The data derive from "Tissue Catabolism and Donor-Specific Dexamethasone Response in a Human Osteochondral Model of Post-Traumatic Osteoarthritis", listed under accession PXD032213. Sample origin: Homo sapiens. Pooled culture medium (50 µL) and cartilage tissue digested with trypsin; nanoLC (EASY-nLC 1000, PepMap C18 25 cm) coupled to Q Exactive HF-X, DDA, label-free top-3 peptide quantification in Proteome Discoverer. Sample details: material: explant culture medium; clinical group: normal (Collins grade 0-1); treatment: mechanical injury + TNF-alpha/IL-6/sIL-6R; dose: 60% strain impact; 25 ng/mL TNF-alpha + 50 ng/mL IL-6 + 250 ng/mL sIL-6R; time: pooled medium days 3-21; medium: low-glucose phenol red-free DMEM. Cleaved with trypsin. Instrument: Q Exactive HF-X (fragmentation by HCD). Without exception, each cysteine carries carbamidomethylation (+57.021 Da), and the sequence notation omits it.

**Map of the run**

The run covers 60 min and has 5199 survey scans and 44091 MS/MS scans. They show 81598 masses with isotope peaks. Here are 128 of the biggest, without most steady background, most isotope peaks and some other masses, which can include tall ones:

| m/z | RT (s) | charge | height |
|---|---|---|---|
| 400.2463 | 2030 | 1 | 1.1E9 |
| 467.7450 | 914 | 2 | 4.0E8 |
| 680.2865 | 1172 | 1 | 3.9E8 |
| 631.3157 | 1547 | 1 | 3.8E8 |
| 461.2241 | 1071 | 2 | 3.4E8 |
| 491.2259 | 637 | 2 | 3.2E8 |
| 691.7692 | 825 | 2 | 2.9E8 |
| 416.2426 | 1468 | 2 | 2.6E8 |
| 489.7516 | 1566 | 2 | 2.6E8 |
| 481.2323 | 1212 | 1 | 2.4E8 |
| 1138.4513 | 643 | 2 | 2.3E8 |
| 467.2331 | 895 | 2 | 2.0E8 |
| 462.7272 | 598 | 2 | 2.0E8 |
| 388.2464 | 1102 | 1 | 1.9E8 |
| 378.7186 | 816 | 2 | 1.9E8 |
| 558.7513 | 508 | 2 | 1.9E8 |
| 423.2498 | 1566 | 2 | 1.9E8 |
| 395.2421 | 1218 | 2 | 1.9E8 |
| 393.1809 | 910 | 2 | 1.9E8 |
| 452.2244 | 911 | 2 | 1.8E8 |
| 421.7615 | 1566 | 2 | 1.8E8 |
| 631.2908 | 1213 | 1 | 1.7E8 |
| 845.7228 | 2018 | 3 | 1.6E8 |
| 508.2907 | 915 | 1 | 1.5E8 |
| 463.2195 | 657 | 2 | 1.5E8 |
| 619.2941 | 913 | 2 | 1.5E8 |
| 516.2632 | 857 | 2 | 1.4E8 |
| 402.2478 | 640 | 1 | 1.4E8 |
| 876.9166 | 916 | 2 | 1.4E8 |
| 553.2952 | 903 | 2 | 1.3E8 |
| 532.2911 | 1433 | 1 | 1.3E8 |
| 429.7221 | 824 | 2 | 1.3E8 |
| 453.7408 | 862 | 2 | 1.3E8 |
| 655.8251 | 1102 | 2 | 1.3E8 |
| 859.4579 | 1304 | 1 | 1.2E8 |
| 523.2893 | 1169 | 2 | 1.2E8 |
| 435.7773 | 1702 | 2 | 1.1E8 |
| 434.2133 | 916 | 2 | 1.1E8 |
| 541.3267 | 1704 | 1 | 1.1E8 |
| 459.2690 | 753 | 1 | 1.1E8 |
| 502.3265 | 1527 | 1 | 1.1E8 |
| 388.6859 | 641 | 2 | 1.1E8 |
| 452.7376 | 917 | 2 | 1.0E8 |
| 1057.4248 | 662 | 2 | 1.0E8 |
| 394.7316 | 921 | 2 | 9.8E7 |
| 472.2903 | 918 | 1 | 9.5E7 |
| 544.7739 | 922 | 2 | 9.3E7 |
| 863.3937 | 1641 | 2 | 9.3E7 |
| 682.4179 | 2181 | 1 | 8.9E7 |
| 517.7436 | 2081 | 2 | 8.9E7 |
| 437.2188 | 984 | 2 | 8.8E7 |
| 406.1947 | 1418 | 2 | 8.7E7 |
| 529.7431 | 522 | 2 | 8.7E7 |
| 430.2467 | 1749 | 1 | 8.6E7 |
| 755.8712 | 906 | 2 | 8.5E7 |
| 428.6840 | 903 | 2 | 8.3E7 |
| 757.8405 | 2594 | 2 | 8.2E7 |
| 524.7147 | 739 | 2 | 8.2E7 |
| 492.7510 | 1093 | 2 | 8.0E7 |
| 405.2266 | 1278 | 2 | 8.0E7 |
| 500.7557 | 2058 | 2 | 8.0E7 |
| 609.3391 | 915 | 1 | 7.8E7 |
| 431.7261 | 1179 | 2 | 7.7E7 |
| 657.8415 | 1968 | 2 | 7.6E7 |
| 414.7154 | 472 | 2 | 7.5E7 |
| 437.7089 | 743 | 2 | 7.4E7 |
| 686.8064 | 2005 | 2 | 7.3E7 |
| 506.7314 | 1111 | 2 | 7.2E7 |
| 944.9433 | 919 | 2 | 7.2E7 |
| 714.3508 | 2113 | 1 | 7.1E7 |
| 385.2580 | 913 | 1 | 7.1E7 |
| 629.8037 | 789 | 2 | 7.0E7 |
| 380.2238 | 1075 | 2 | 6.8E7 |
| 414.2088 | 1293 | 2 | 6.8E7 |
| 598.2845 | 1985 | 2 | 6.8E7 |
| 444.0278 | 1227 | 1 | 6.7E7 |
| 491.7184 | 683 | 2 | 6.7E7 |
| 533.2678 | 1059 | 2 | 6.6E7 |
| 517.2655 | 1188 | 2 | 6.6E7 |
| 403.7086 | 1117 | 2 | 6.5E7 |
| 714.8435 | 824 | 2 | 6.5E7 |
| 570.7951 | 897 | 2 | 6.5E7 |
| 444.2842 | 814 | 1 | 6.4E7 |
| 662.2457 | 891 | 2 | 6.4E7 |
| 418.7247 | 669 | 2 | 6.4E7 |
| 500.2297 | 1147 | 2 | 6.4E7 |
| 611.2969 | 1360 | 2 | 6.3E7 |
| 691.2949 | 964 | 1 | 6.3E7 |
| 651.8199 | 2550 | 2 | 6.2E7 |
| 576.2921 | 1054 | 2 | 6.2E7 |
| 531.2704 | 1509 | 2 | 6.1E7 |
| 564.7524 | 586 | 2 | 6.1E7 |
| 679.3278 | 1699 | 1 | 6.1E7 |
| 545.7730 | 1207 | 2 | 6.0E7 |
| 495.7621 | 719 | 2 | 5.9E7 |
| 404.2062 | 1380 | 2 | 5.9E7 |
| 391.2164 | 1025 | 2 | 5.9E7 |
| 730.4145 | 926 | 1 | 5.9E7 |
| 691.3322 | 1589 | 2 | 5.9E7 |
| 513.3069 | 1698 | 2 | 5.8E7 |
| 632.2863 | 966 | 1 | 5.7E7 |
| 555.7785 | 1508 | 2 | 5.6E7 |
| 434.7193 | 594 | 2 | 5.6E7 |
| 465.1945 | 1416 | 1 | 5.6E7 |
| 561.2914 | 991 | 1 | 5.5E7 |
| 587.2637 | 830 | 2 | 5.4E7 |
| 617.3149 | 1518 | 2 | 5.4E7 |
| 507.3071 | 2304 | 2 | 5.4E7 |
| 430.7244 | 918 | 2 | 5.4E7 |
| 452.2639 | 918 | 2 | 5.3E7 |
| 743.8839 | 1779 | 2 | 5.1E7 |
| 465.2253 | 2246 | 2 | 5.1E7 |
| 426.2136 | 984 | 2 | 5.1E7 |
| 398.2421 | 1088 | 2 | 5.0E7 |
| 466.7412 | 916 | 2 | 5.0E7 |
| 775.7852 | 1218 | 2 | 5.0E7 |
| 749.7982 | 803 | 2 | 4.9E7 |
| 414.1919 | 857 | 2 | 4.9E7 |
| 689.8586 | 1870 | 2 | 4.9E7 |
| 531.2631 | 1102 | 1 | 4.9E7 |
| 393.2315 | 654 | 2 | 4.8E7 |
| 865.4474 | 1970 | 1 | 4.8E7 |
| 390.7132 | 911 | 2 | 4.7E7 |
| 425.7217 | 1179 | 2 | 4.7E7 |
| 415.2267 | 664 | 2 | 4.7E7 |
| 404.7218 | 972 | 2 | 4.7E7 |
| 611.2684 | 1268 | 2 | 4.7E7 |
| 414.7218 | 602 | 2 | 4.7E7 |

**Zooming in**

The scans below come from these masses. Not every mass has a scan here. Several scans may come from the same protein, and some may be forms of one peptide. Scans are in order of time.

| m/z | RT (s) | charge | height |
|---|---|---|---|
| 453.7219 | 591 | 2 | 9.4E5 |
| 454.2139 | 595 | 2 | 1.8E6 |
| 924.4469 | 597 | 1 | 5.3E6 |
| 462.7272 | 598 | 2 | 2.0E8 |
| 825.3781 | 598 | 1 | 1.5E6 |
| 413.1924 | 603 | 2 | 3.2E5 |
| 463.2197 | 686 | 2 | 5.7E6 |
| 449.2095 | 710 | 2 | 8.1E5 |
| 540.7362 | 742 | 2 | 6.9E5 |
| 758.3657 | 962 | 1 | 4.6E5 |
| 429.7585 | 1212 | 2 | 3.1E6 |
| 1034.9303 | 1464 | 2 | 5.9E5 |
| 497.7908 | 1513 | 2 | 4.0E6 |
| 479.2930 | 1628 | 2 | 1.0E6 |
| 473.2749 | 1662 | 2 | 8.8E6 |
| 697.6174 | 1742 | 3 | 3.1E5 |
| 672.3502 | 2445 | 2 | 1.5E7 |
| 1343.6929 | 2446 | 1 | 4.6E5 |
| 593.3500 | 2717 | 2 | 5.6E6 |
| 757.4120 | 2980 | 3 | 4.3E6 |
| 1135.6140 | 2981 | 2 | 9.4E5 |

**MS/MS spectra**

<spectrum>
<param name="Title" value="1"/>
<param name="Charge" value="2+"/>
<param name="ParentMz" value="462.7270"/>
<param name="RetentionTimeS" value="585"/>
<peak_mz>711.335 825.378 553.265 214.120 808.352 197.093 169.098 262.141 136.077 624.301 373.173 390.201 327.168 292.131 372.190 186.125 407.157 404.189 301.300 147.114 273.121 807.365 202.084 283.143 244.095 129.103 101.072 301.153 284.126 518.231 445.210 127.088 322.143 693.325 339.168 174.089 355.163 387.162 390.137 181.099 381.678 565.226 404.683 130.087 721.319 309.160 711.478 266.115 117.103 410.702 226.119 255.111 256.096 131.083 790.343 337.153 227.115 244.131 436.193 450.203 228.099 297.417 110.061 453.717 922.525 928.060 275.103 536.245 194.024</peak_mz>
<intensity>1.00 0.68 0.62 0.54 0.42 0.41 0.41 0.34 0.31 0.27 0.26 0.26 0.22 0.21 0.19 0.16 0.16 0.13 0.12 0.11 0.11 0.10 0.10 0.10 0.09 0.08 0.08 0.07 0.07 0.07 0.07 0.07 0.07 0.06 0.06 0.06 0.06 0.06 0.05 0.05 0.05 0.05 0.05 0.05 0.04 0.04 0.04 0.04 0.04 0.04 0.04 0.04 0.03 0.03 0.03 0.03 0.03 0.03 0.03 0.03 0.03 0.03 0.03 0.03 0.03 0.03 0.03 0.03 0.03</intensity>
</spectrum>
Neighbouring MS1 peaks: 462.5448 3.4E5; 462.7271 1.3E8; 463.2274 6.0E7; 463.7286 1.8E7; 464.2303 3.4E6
Interpreted peaks:
- 147.114: y1
- 262.141: y2
- 390.201: y3
- 553.265: y4
- 624.301: y5
- 711.335: y6
- 825.378: y7
- 214.120: b2
- 301.153: b3
- 372.190: b4
- 129.103: y1-H2O
- 130.087: y1-NH3
- 244.131: y2-H2O
- 373.173: y3-NH3
- 693.325: y6-H2O
- 807.365: y7-H2O
- 808.352: y7-NH3
- 404.189: y7-H2O 2+
- 404.683: y7-NH3 2+
- 197.093: b2-NH3
- 283.143: b3-H2O
- 284.126: b3-NH3
- 355.163: b4-NH3
- 518.231: b5-NH3
- 186.125: a2
- 174.089: int NS-CO
- 202.084: int NS
- 244.095: int QD
- 255.111: int NSA-H2O
- 273.121: int NSA
- 292.131: int YQ
- 322.143: int SAY
- 407.157: int YQD
- 450.203: int SAYQ
- 101.072: imm. Q
- 136.077: imm. Y
Possible peptides: {"VNSAYQDK": "99%"}
Source protein: Aggrecan core protein (ACAN, P16112)

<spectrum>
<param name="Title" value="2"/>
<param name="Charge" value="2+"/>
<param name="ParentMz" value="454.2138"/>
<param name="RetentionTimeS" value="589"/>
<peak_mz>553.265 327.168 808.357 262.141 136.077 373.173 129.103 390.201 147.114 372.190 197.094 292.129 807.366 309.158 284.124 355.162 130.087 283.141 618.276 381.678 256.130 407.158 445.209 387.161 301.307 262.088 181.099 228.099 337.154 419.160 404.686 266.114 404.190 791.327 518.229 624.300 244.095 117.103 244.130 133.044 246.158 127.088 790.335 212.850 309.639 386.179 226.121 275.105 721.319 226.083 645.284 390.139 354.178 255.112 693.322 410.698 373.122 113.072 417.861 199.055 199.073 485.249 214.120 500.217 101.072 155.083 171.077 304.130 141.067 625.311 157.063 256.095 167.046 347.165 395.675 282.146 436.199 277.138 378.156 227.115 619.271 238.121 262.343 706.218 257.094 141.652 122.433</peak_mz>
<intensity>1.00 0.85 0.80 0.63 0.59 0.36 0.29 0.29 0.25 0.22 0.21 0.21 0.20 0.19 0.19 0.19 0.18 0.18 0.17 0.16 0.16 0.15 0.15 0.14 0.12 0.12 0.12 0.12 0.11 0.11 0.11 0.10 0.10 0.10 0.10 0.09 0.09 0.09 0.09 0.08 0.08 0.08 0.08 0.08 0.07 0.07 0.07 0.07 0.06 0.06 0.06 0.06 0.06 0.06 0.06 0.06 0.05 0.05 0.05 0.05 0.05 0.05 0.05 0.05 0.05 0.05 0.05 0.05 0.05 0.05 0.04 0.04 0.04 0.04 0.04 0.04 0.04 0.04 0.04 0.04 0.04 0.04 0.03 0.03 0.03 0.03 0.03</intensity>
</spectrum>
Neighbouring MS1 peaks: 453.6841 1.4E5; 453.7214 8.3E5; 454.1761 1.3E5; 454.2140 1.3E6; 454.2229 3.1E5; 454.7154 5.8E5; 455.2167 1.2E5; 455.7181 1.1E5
Compared with scan 1, the neutral mass is about 17.03 Da lighter. The peaks in common include scan 1's y1, y2, y3, y4 and y5. Shifted by that mass: that scan's b2 to 197.094, b3 to 284.124, b4 to 355.162, y7 to 808.357.
Interpreted peaks:
- 147.114: y1
- 262.141: y2
- 390.201: y3
- 553.265: y4
- 277.138: y4 2+
- 624.300: y5
- 808.357: y7
- 404.686: y7 2+
- 197.094: b2
- 284.124: b3
- 355.162: b4
- 518.229: b5
- 129.103: y1-H2O
- 130.087: y1-NH3
- 244.130: y2-H2O
- 372.190: y3-H2O
- 373.173: y3-NH3
- 693.322: y6-H2O
- 347.165: y6-H2O 2+
- 790.335: y7-H2O
- 791.327: y7-NH3
- 395.675: y7-H2O 2+
- 266.114: b3-H2O
- 337.154: b4-H2O
- 500.217: b5-H2O
- 256.130: a3
- 327.168: a4
- 445.209: prec-H2O 2+
- 244.095: int QD
- 256.095: int N(-17.03)SA
- 292.129: int YQ
- 407.158: int YQD
- 419.160: int N(-17.03)SAY
- 101.072: imm. Q
- 136.077: imm. Y
Possible peptides: {"VN(-17.03)SAYQDK": "75%", "other": "25%"}
Source protein: Aggrecan core protein (ACAN, P16112), if the peptide is right

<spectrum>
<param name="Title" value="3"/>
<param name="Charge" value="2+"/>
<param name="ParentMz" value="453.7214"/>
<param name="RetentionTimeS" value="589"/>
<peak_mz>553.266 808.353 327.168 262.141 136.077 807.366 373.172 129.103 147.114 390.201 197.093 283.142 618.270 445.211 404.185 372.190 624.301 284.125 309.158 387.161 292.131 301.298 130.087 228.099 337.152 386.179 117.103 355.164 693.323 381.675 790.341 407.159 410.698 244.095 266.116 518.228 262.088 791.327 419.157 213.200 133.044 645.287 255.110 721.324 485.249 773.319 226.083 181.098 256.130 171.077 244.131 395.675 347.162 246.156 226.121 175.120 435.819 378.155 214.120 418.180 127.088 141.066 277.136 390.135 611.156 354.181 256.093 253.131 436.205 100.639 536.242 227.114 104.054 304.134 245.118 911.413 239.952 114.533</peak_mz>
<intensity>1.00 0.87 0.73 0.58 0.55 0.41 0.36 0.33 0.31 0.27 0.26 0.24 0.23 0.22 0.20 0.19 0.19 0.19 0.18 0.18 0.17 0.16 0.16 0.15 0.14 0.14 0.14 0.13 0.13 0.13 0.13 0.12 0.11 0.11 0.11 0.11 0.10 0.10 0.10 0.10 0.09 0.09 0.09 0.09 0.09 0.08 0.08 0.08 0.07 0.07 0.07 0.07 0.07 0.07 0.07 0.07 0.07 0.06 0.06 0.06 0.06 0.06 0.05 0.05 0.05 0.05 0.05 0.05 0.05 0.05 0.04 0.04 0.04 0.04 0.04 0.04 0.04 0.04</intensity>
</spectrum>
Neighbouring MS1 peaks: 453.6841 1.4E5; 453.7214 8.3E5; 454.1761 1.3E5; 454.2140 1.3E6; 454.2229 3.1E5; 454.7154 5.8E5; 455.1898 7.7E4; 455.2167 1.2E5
Relative to scan 1, the neutral mass is about 18.01 Da lighter. Shared peaks include that scan's b2, y1, y2, y3, y4 and y5. Moved by the same mass: scan 1's b3 to 283.142, b4 to 354.181, y6 to 693.323, y7 to 807.366.
Interpreted peaks:
- 147.114: y1
- 262.141: y2
- 390.201: y3
- 553.266: y4
- 277.136: y4 2+
- 624.301: y5
- 693.323: y6
- 347.162: y6 2+
- 807.366: y7
- 404.185: y7 2+
- 214.120: b2
- 283.142: b3
- 354.181: b4
- 129.103: y1-H2O
- 130.087: y1-NH3
- 244.131: y2-H2O
- 245.118: y2-NH3
- 372.190: y3-H2O
- 373.172: y3-NH3
- 536.242: y4-NH3
- 790.341: y7-NH3
- 395.675: y7-NH3 2+
- 197.093: b2-NH3
- 266.116: b3-NH3
- 337.152: b4-NH3
- 445.211: prec-NH3 2+
- 141.066: int S(-18.01)A
- 244.095: int QD
- 255.110: int NS(-18.01)A
- 292.131: int YQ
- 407.159: int YQD
- 136.077: imm. Y
Possible peptides: {"VNS(-18.01)AYQDK": "90%"}
Source protein: Aggrecan core protein (ACAN, P16112)

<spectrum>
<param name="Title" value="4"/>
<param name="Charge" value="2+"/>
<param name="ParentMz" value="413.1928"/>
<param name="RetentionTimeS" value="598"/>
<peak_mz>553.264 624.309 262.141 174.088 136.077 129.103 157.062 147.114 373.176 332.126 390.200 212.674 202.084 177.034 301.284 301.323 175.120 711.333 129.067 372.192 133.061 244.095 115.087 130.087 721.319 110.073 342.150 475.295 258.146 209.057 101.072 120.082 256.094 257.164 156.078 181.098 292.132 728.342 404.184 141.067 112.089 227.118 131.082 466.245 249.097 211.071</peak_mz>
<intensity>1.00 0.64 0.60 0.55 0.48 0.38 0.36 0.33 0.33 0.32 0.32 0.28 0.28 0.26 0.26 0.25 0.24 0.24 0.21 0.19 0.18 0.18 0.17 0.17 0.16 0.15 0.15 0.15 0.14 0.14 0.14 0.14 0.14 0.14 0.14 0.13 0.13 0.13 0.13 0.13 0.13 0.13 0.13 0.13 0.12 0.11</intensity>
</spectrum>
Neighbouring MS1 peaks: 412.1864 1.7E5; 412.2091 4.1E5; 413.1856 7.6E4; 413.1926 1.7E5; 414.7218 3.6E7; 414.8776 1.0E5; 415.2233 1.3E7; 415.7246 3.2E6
Relative to scan 1, the neutral mass is about 99.07 Da lighter. The peaks in common include that scan's y1, y2, y3, y4, y5 and y6. Moved by the same mass: scan 1's b3 to 202.084 (b2 here).
Interpreted peaks:
- 147.114: y1
- 262.141: y2
- 390.200: y3
- 553.264: y4
- 624.309: y5
- 711.333: y6
- 202.084: b2
- 129.103: y1-H2O
- 130.087: y1-NH3
- 372.192: y3-H2O
- 373.176: y3-NH3
- 256.094: b3-NH3
- 174.088: a2
- 404.184: prec-H2O 2+
- 244.095: int QD
- 292.132: int YQ
- 101.072: imm. Q
- 136.077: imm. Y
Possible peptides: {"NSAYQDK": "99%"}
Source protein: Aggrecan core protein (ACAN, P16112)

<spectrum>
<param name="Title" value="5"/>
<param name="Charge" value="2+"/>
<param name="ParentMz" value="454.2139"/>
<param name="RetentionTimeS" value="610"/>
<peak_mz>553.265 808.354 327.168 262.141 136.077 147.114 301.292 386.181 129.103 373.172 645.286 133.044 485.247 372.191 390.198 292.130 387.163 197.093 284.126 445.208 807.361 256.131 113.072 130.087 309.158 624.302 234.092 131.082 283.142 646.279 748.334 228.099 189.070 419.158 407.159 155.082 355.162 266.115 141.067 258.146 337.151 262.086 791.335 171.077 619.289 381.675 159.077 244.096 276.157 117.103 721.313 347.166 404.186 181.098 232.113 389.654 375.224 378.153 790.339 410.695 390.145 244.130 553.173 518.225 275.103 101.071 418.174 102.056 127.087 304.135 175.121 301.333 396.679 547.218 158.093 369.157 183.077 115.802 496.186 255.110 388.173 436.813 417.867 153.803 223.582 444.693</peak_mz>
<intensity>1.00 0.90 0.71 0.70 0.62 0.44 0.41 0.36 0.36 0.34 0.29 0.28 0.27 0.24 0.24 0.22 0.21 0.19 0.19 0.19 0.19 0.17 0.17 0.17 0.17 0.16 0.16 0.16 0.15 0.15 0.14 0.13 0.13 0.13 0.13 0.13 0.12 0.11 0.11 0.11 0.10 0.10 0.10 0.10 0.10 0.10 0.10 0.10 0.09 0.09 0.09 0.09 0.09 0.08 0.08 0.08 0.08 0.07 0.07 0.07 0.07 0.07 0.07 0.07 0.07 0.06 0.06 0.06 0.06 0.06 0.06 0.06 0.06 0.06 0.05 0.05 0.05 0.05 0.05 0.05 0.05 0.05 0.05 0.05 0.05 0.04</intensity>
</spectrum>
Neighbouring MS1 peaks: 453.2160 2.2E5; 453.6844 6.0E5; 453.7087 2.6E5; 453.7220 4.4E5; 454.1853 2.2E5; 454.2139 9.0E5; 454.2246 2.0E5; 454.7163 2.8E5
Compared with scan 1, this peptide measures about 17.03 Da lighter. Shared peaks include scan 1's y1, y2, y3, y4 and y5. Shifted by that mass: that scan's b2 to 197.093, b3 to 284.126, b4 to 355.162, y7 to 808.354.
Interpreted peaks:
- 147.114: y1
- 262.141: y2
- 390.198: y3
- 553.265: y4
- 624.302: y5
- 808.354: y7
- 197.093: b2
- 284.126: b3
- 355.162: b4
- 518.225: b5
- 646.279: b6
- 129.103: y1-H2O
- 130.087: y1-NH3
- 244.130: y2-H2O
- 372.191: y3-H2O
- 373.172: y3-NH3
- 347.166: y6-H2O 2+
- 790.339: y7-H2O
- 791.335: y7-NH3
- 266.115: b3-H2O
- 337.151: b4-H2O
- 256.131: a3
- 327.168: a4
- 445.208: prec-H2O 2+
- 131.082: int SA-CO
- 141.067: int SA-H2O
- 159.077: int SA
- 244.096: int QD
- 292.130: int YQ
- 407.159: int YQD
- 419.158: int N(-17.03)SAY
- 101.071: imm. Q
- 136.077: imm. Y
Possible peptides: {"VN(-17.03)SAYQDK": "75%", "other": "25%"}
Source protein: Aggrecan core protein (ACAN, P16112), if the peptide is right

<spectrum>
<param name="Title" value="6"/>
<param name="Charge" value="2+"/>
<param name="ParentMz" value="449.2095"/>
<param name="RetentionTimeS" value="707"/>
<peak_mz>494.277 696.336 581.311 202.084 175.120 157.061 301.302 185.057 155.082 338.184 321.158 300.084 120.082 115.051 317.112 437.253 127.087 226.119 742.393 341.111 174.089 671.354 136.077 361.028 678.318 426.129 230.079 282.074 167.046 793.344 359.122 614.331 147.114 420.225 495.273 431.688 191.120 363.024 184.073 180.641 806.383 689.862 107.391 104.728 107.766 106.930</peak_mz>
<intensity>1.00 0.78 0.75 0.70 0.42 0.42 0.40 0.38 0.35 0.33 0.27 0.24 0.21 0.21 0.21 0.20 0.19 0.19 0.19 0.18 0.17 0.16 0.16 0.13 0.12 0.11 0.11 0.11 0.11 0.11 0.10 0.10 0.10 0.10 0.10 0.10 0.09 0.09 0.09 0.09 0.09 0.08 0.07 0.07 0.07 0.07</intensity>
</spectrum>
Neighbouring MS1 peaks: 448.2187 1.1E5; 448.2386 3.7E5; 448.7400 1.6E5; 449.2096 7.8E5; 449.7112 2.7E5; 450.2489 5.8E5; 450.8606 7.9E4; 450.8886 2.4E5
Interpreted peaks:
- 175.120: y1
- 338.184: y2
- 437.253: y3
- 494.277: y4
- 581.311: y5
- 696.336: y6
- 202.084: b2
- 317.112: b3
- 321.158: y2-NH3
- 420.225: y3-NH3
- 184.073: b2-H2O
- 185.057: b2-NH3
- 300.084: b3-NH3
- 174.089: a2
- 230.079: int ND
- 136.077: imm. Y
Possible peptides: {"SNDSGVYR": "99%"}
Source protein: Aggrecan core protein (ACAN, P16112)

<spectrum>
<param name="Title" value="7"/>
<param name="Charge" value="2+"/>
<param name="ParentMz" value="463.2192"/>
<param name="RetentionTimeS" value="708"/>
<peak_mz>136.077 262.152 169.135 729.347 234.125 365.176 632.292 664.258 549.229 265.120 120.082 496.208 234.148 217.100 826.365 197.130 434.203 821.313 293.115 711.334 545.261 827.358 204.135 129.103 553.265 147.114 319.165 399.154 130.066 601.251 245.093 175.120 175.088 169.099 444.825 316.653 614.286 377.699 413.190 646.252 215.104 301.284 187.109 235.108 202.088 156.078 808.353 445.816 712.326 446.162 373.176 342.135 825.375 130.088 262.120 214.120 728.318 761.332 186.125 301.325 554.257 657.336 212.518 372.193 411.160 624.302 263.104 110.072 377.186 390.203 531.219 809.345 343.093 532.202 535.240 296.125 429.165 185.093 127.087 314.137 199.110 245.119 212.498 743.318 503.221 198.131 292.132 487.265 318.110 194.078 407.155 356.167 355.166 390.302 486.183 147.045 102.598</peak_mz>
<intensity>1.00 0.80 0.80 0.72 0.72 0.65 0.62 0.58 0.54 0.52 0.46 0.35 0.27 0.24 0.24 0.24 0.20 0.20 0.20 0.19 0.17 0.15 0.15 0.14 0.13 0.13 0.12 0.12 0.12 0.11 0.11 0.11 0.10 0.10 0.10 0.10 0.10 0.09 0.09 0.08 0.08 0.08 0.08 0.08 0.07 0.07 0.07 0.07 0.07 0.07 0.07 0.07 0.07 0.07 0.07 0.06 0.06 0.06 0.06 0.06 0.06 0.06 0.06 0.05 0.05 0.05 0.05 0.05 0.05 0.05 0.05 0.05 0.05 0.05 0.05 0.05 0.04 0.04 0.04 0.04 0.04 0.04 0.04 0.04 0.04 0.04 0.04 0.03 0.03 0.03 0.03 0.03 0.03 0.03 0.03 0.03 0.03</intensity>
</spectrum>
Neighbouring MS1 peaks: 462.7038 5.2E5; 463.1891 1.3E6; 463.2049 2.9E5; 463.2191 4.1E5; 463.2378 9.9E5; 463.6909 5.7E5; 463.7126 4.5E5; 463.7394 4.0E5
Against scan 1, this peptide measures about 0.98 Da heavier. The peaks in common include scan 1's y1, y3, y4, y5 and y6. Shifted by that mass: scan 1's b2 to 215.104, b4 to 373.176, y7 to 826.365.
Interpreted peaks:
- 147.114: y1
- 390.203: y3
- 553.265: y4
- 624.302: y5
- 711.334: y6
- 356.167: y6 2+
- 826.365: y7
- 215.104: b2
- 373.176: b4
- 129.103: y1-H2O
- 130.088: y1-NH3
- 372.193: y3-H2O
- 808.353: y7-H2O
- 809.345: y7-NH3
- 355.166: b4-H2O
- 187.109: a2
- 136.077: imm. Y
Possible peptides: {"VN(+0.98)SAYQDK": "90%"}
Source protein: Aggrecan core protein (ACAN, P16112)

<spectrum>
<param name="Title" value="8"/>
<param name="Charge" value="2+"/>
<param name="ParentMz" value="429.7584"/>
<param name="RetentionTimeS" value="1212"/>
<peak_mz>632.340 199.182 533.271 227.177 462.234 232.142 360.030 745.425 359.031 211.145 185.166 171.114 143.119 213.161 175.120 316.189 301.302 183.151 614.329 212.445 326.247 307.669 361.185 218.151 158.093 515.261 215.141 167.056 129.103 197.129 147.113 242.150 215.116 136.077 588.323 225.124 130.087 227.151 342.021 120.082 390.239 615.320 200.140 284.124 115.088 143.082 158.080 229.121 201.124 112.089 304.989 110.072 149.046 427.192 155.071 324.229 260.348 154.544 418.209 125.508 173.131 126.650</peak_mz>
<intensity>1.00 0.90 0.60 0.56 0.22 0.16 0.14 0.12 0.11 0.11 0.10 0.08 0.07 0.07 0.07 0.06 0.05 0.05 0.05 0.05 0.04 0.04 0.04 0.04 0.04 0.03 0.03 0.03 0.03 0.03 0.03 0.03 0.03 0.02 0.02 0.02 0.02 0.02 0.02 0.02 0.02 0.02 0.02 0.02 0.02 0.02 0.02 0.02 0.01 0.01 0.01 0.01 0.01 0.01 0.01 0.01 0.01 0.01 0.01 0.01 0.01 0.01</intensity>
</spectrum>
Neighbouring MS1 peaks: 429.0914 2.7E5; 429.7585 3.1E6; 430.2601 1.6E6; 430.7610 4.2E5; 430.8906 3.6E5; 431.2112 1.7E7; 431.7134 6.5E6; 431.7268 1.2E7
Interpreted peaks:
- 175.120: y1
- 232.142: y2
- 361.185: y3
- 462.234: y4
- 533.271: y5
- 632.340: y6
- 745.425: y7
- 227.177: b2
- 326.247: b3
- 158.093: y1-NH3
- 215.116: y2-NH3
- 515.261: y5-H2O
- 614.329: y6-H2O
- 615.320: y6-NH3
- 307.669: y6-H2O 2+
- 199.182: a2
- 143.119: int VA-CO
- 171.114: int VA
- 185.166: int LV-CO
- 213.161: int LV
- 112.089: imm. R-NH3
Possible peptides: {"LLVATEGR": "99%"}
Source protein: Aggrecan core protein (ACAN, P16112)

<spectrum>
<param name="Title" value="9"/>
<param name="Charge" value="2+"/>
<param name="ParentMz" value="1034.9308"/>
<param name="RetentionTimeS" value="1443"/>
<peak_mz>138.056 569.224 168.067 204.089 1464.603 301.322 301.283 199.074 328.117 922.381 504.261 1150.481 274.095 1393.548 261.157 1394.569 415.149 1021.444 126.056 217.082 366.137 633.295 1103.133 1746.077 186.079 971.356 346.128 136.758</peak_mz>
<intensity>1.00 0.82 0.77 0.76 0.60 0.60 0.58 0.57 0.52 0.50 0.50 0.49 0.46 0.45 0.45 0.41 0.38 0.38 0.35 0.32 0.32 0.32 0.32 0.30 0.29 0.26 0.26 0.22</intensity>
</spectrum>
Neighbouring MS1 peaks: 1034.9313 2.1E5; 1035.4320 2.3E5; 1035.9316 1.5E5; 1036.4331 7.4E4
Interpreted peaks:
- 261.157: y2
- 504.261: y4
- 633.295: y5
- 922.381: y7
- 1021.444: y8
- 1150.481: y9
- 1393.548: y11
- 1464.603: y12
- 217.082: b2
- 346.128: b3
- 199.074: b2-H2O
- 328.117: b3-H2O
- 415.149: b4-H2O
Possible peptides: {"ESESTAADQEVCEEGWNK": "99%"}
Source protein: a variant or close relative of Aggrecan core protein (ACAN, P16112)

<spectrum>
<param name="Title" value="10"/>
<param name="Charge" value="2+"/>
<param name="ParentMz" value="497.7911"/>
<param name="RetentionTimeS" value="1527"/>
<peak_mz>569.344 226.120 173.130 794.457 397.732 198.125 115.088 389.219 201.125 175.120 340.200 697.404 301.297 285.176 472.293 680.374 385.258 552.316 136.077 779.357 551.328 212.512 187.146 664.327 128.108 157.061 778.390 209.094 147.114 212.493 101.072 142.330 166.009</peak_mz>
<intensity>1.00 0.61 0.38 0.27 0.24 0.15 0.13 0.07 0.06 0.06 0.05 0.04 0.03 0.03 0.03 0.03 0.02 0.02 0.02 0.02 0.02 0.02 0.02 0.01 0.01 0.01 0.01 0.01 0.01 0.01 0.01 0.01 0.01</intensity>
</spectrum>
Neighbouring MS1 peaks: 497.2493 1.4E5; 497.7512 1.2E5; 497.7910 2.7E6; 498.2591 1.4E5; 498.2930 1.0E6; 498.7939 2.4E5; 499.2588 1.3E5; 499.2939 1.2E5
Interpreted peaks:
- 175.120: y1
- 385.258: y3
- 472.293: y4
- 569.344: y5
- 285.176: y5 2+
- 697.404: y6
- 794.457: y7
- 397.732: y7 2+
- 201.125: b2
- 551.328: y5-H2O
- 552.316: y5-NH3
- 680.374: y6-NH3
- 340.200: y6-H2O 2+
- 389.219: y7-NH3 2+
- 173.130: a2
- 198.125: int PQ-CO
- 226.120: int PQ
- 101.072: imm. Q
Possible peptides: {"SIPQPSPLR": "99%"}
Source protein: Aggrecan core protein (ACAN, P16112)

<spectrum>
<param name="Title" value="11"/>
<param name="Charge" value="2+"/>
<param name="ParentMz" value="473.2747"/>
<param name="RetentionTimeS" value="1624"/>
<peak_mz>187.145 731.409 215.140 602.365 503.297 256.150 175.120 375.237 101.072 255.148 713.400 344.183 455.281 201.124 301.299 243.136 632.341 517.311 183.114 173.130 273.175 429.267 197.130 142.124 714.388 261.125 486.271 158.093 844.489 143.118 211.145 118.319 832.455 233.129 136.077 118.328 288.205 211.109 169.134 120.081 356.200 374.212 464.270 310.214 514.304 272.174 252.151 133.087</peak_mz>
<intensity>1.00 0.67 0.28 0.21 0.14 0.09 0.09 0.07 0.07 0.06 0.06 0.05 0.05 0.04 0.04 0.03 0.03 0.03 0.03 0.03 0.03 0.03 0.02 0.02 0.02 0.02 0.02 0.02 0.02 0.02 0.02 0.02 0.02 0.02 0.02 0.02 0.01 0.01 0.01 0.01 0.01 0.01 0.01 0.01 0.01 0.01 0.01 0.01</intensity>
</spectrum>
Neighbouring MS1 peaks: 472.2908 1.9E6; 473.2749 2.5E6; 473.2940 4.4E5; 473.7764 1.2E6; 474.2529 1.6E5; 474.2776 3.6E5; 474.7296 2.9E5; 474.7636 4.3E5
Interpreted peaks:
- 175.120: y1
- 288.205: y2
- 375.237: y3
- 503.297: y4
- 252.151: y4 2+
- 602.365: y5
- 731.409: y6
- 844.489: y7
- 215.140: b2
- 344.183: b3
- 158.093: y1-NH3
- 486.271: y4-NH3
- 713.400: y6-H2O
- 714.388: y6-NH3
- 197.130: b2-H2O
- 187.145: a2
- 464.270: prec-H2O 2+
- 173.130: int SL-CO
- 183.114: int SL-H2O
- 201.124: int SL
- 243.136: int LE
- 101.072: imm. Q
Possible peptides: {"TLEVQSLR": "99%"}
Source protein: Aggrecan core protein (ACAN, P16112)

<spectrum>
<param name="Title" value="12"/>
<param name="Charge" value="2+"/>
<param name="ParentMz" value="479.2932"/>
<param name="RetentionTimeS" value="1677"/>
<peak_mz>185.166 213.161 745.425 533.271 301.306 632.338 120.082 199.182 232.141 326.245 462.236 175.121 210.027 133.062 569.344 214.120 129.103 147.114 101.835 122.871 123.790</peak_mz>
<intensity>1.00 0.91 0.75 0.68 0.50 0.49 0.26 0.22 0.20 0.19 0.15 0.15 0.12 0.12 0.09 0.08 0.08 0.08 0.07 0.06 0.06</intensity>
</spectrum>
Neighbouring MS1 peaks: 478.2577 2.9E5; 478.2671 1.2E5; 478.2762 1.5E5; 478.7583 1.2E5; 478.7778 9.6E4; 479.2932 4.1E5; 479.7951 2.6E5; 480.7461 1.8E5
Relative to scan 8, the neutral mass is about 99.07 Da heavier. Recurring here: that scan's y1, y2, y4, y5, y6 and y7. Shifted by that mass: that scan's b2 to 326.245 (b3 here).
Interpreted peaks:
- 175.121: y1
- 232.141: y2
- 462.236: y4
- 533.271: y5
- 632.338: y6
- 745.425: y7
- 213.161: b2
- 326.245: b3
- 185.166: a2
Possible peptides: {"VLLVATEGR": "99%"}
Source protein: Aggrecan core protein (ACAN, P16112)

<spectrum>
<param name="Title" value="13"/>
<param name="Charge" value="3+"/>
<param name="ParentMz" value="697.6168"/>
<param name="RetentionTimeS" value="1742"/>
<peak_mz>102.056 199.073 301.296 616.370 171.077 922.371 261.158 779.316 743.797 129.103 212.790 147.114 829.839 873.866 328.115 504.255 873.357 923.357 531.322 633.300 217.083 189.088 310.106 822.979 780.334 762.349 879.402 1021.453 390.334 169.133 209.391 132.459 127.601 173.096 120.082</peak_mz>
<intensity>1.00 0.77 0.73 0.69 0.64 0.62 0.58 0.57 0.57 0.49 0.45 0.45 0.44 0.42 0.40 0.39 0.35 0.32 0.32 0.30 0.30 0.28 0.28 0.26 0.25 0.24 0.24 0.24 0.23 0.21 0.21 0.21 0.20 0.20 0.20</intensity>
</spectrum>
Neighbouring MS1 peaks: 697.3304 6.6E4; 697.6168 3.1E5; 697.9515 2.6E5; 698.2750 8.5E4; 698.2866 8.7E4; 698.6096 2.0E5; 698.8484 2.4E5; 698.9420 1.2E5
Relative to scan 9, the neutral mass is about 21.98 Da heavier. Shared peaks include that scan's b2, y2, y4, y5, y7 and y8.
Interpreted peaks:
- 147.114: y1
- 261.158: y2
- 504.255: y4
- 633.300: y5
- 762.349: y6
- 922.371: y7
- 1021.453: y8
- 743.797: y12 2+
- 779.316: y13 2+
- 829.839: y14 2+
- 873.357: y15 2+
- 217.083: b2
- 129.103: y1-H2O
- 199.073: b2-H2O
- 328.115: b3-H2O
- 102.056: a1
- 189.088: a2
- 873.866: y15 2+ 13C
Possible peptides: {"ESESTAADQEVCEEGWNK with a sodium ion in place of a proton (+21.982 Da) (unlocalised)": "90%"}
Source protein: a variant or close relative of Aggrecan core protein (ACAN, P16112)

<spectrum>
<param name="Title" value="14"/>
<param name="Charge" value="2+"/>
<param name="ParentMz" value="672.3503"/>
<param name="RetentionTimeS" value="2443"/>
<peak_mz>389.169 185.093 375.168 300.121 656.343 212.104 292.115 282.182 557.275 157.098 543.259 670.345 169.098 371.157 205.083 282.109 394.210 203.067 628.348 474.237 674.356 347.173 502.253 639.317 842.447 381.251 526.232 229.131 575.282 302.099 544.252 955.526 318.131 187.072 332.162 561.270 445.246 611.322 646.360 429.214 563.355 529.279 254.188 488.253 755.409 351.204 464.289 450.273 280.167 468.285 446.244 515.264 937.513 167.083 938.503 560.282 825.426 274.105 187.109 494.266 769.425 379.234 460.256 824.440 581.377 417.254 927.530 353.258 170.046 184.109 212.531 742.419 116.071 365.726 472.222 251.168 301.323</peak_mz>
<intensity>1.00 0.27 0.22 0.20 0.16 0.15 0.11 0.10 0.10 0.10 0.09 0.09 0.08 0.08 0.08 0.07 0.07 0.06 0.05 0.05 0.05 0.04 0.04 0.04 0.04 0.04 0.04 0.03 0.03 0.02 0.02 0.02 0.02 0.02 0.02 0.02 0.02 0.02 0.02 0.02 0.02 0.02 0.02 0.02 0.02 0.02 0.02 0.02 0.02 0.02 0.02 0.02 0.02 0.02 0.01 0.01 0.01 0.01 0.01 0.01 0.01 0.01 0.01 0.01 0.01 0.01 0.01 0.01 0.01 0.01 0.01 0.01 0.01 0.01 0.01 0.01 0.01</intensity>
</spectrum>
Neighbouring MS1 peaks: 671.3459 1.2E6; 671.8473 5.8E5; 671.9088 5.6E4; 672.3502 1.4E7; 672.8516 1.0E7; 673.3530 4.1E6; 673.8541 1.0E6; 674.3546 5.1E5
Interpreted peaks:
- 205.083: y2
- 292.115: y3
- 389.169: y4
- 502.253: y5
- 670.345: y7
- 187.109: b2
- 674.356: b6
- 842.447: b8
- 955.526: b9
- 187.072: y2-H2O
- 274.105: y3-H2O
- 371.157: y4-H2O
- 169.098: b2-H2O
- 282.182: b3-H2O
- 379.234: b4-H2O
- 494.266: b5-NH3
- 656.343: b6-H2O
- 824.440: b8-H2O
- 825.426: b8-NH3
- 937.513: b9-H2O
- 938.503: b9-NH3
- 646.360: a6
- 927.530: a9
- 157.098: int PS-CO
- 167.083: int PS-H2O
- 184.109: int PN-CO
- 185.093: int PS
- 203.067: int SD
- 212.104: int PN
- 282.109: int PSD-H2O
- 300.121: int PSD
- 332.162: int YPA
- 375.168: int PNY
- 445.246: int YPAI
- 472.222: int PNYP
- 488.253: int LPNY
- 543.259: int PNYPA
Possible peptides: {"VSLPNYPAIPSDA": "99%"}
Source protein: Aggrecan core protein (ACAN, P16112)

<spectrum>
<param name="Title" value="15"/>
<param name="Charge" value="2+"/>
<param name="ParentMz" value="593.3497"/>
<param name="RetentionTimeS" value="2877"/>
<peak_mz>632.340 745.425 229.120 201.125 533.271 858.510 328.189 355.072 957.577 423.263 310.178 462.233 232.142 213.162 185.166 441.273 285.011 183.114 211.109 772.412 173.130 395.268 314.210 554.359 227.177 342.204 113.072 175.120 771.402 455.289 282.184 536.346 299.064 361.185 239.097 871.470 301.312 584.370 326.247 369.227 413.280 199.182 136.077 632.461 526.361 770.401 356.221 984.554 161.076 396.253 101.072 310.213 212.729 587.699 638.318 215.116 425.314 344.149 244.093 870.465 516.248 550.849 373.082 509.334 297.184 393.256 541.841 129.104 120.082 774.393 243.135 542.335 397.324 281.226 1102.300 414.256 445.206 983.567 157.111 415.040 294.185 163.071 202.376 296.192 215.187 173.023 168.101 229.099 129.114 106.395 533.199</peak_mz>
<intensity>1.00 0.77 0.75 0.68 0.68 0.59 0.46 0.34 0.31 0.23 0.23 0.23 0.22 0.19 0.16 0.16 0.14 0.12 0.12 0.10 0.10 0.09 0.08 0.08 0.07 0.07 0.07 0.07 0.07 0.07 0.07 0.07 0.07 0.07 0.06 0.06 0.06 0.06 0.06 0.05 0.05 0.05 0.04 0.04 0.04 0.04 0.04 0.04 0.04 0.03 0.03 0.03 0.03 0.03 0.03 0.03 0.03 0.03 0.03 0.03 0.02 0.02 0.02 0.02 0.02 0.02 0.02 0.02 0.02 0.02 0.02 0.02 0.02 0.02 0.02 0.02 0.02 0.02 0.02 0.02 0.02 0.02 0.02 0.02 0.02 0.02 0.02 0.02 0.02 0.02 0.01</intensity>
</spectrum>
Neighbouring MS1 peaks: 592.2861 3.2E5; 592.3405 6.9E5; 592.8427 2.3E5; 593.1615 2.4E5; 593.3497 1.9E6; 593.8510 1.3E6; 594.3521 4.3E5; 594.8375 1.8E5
Against scan 12, the neutral mass is about 228.11 Da heavier. Shared peaks include scan 12's y1, y2, y4, y5, y6 and y7. Shifted by that mass: that scan's b2 to 441.273 (b4 here), b3 to 554.359 (b5 here).
Interpreted peaks:
- 175.120: y1
- 232.142: y2
- 361.185: y3
- 462.233: y4
- 533.271: y5
- 632.340: y6
- 745.425: y7
- 858.510: y8
- 957.577: y9
- 229.120: b2
- 328.189: b3
- 441.273: b4
- 554.359: b5
- 157.111: y1-H2O
- 215.116: y2-NH3
- 445.206: y4-NH3
- 516.248: y5-NH3
- 211.109: b2-H2O
- 310.178: b3-H2O
- 423.263: b4-H2O
- 536.346: b5-H2O
- 201.125: a2
- 413.280: a4
- 526.361: a5
- 185.166: int VL-CO
- 199.182: int LL-CO
- 213.162: int VL
- 227.177: int LL
- 326.247: int VLL
- 425.314: int VVLL
- 129.114: imm. R
Possible peptides: {"EVVLLVATEGR": "99%"}
Source protein: Aggrecan core protein (ACAN, P16112)

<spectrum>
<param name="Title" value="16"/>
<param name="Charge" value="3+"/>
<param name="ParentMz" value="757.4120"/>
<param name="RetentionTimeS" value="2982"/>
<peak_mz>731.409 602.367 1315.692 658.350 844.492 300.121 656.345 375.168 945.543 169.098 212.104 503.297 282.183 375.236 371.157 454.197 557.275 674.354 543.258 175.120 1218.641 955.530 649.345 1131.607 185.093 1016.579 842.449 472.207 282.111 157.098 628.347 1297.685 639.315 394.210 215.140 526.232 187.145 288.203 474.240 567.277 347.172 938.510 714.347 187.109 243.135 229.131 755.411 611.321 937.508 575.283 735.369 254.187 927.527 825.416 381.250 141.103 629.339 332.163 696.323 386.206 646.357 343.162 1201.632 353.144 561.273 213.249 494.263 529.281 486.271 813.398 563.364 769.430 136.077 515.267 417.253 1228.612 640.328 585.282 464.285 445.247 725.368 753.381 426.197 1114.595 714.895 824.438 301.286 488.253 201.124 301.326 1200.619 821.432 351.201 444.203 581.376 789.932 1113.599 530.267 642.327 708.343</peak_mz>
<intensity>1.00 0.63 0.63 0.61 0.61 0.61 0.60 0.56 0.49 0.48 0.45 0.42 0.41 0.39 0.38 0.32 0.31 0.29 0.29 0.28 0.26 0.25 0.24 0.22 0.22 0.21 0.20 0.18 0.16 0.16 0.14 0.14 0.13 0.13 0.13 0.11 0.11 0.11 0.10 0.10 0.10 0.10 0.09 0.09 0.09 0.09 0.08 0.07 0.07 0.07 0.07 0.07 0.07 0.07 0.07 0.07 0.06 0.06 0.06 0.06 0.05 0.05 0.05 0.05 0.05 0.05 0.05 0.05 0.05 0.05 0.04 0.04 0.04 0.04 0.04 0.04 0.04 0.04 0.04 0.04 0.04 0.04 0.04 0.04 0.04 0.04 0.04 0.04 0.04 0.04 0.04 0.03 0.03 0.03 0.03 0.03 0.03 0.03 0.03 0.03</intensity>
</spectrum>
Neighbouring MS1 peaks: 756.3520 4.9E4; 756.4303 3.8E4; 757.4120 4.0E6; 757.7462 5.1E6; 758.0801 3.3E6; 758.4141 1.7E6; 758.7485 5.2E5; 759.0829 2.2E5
Against scan 14, this peptide measures about 926.53 Da heavier. Recurring here: scan 14's b2, b6, b8 and b9. Moved by the same mass: that scan's y2 to 1131.607 (y10 here), y3 to 1218.641 (y11 here), y4 to 1315.692 (y12 here).
Interpreted peaks:
- 175.120: y1
- 288.203: y2
- 375.236: y3
- 503.297: y4
- 602.367: y5
- 731.409: y6
- 844.492: y7
- 945.543: y8
- 1016.579: y9
- 1131.607: y10
- 1218.641: y11
- 1315.692: y12
- 658.350: y12 2+
- 714.895: y13 2+
- 187.109: b2
- 674.354: b6
- 842.449: b8
- 955.530: b9
- 486.271: y4-NH3
- 927.527: y8-H2O
- 1113.599: y10-H2O
- 1200.619: y11-H2O
- 1297.685: y12-H2O
- 649.345: y12-H2O 2+
- 789.932: y15-H2O 2+
- 169.098: b2-H2O
- 282.183: b3-H2O
- 494.263: b5-NH3
- 656.345: b6-H2O
- 824.438: b8-H2O
- 825.416: b8-NH3
- 938.510: b9-NH3
- 646.357: a6
- 157.098: int PS-CO
- 185.093: int PS
- 187.145: int TL-CO
- 201.124: int SL
- 212.104: int PN
- 215.140: int TL
- 243.135: int LE
- 282.111: int PSD-H2O
- 300.121: int PSD
- 332.163: int YPA
- 371.157: int PSDA
- 375.168: int PNY
- 445.247: int YPAI
- 472.207: int PSDAT
- 488.253: int LPNY
- 543.258: int PNYPA
- 136.077: imm. Y
- 1114.595: y10-H2O 13C
- 1201.632: y11-H2O 13C
Possible peptides: {"VSLPNYPAIPSDATLEVQSLR": "99%"}
Source protein: Aggrecan core protein (ACAN, P16112)

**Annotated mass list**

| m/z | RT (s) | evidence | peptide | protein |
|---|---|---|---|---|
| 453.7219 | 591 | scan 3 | VNS(-18.01)AYQDK | ACAN |
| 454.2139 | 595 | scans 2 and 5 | VN(-17.03)SAYQDK (uncertain) | ACAN, if the peptide is right |
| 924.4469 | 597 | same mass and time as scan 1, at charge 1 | VNSAYQDK | ACAN |
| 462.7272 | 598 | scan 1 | VNSAYQDK | ACAN |
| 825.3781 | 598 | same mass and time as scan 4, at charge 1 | NSAYQDK | ACAN |
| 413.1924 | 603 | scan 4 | NSAYQDK | ACAN |
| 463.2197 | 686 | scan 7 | VN(+0.98)SAYQDK | ACAN |
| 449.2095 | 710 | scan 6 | SNDSGVYR | ACAN |
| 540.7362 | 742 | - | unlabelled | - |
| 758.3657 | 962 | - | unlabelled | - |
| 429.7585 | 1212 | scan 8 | LLVATEGR | ACAN |
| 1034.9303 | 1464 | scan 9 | ESESTAADQEVCEEGWNK | a variant or close relative of ACAN |
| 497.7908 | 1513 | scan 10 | SIPQPSPLR | ACAN |
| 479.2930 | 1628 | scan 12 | VLLVATEGR | ACAN |
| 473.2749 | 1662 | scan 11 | TLEVQSLR | ACAN |
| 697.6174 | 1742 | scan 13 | ESESTAADQEVCEEGWNK with a sodium ion in place of a proton (+21.982 Da); the site is not settled | a variant or close relative of ACAN |
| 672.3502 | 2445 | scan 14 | VSLPNYPAIPSDA | ACAN |
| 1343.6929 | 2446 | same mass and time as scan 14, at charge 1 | VSLPNYPAIPSDA | ACAN |
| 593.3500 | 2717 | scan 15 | EVVLLVATEGR | ACAN |
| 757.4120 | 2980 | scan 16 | VSLPNYPAIPSDATLEVQSLR | ACAN |
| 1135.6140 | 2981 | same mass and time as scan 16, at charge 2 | VSLPNYPAIPSDATLEVQSLR | ACAN |

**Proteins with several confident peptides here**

- Scans 1, 3, 4, 6, 7, 8, 9, 10, 11, 12, 13, 14, 15 and 16: 11 peptides of Aggrecan core protein (ACAN, P16112) or of its close relatives. Scans 2 and 5 may belong here too.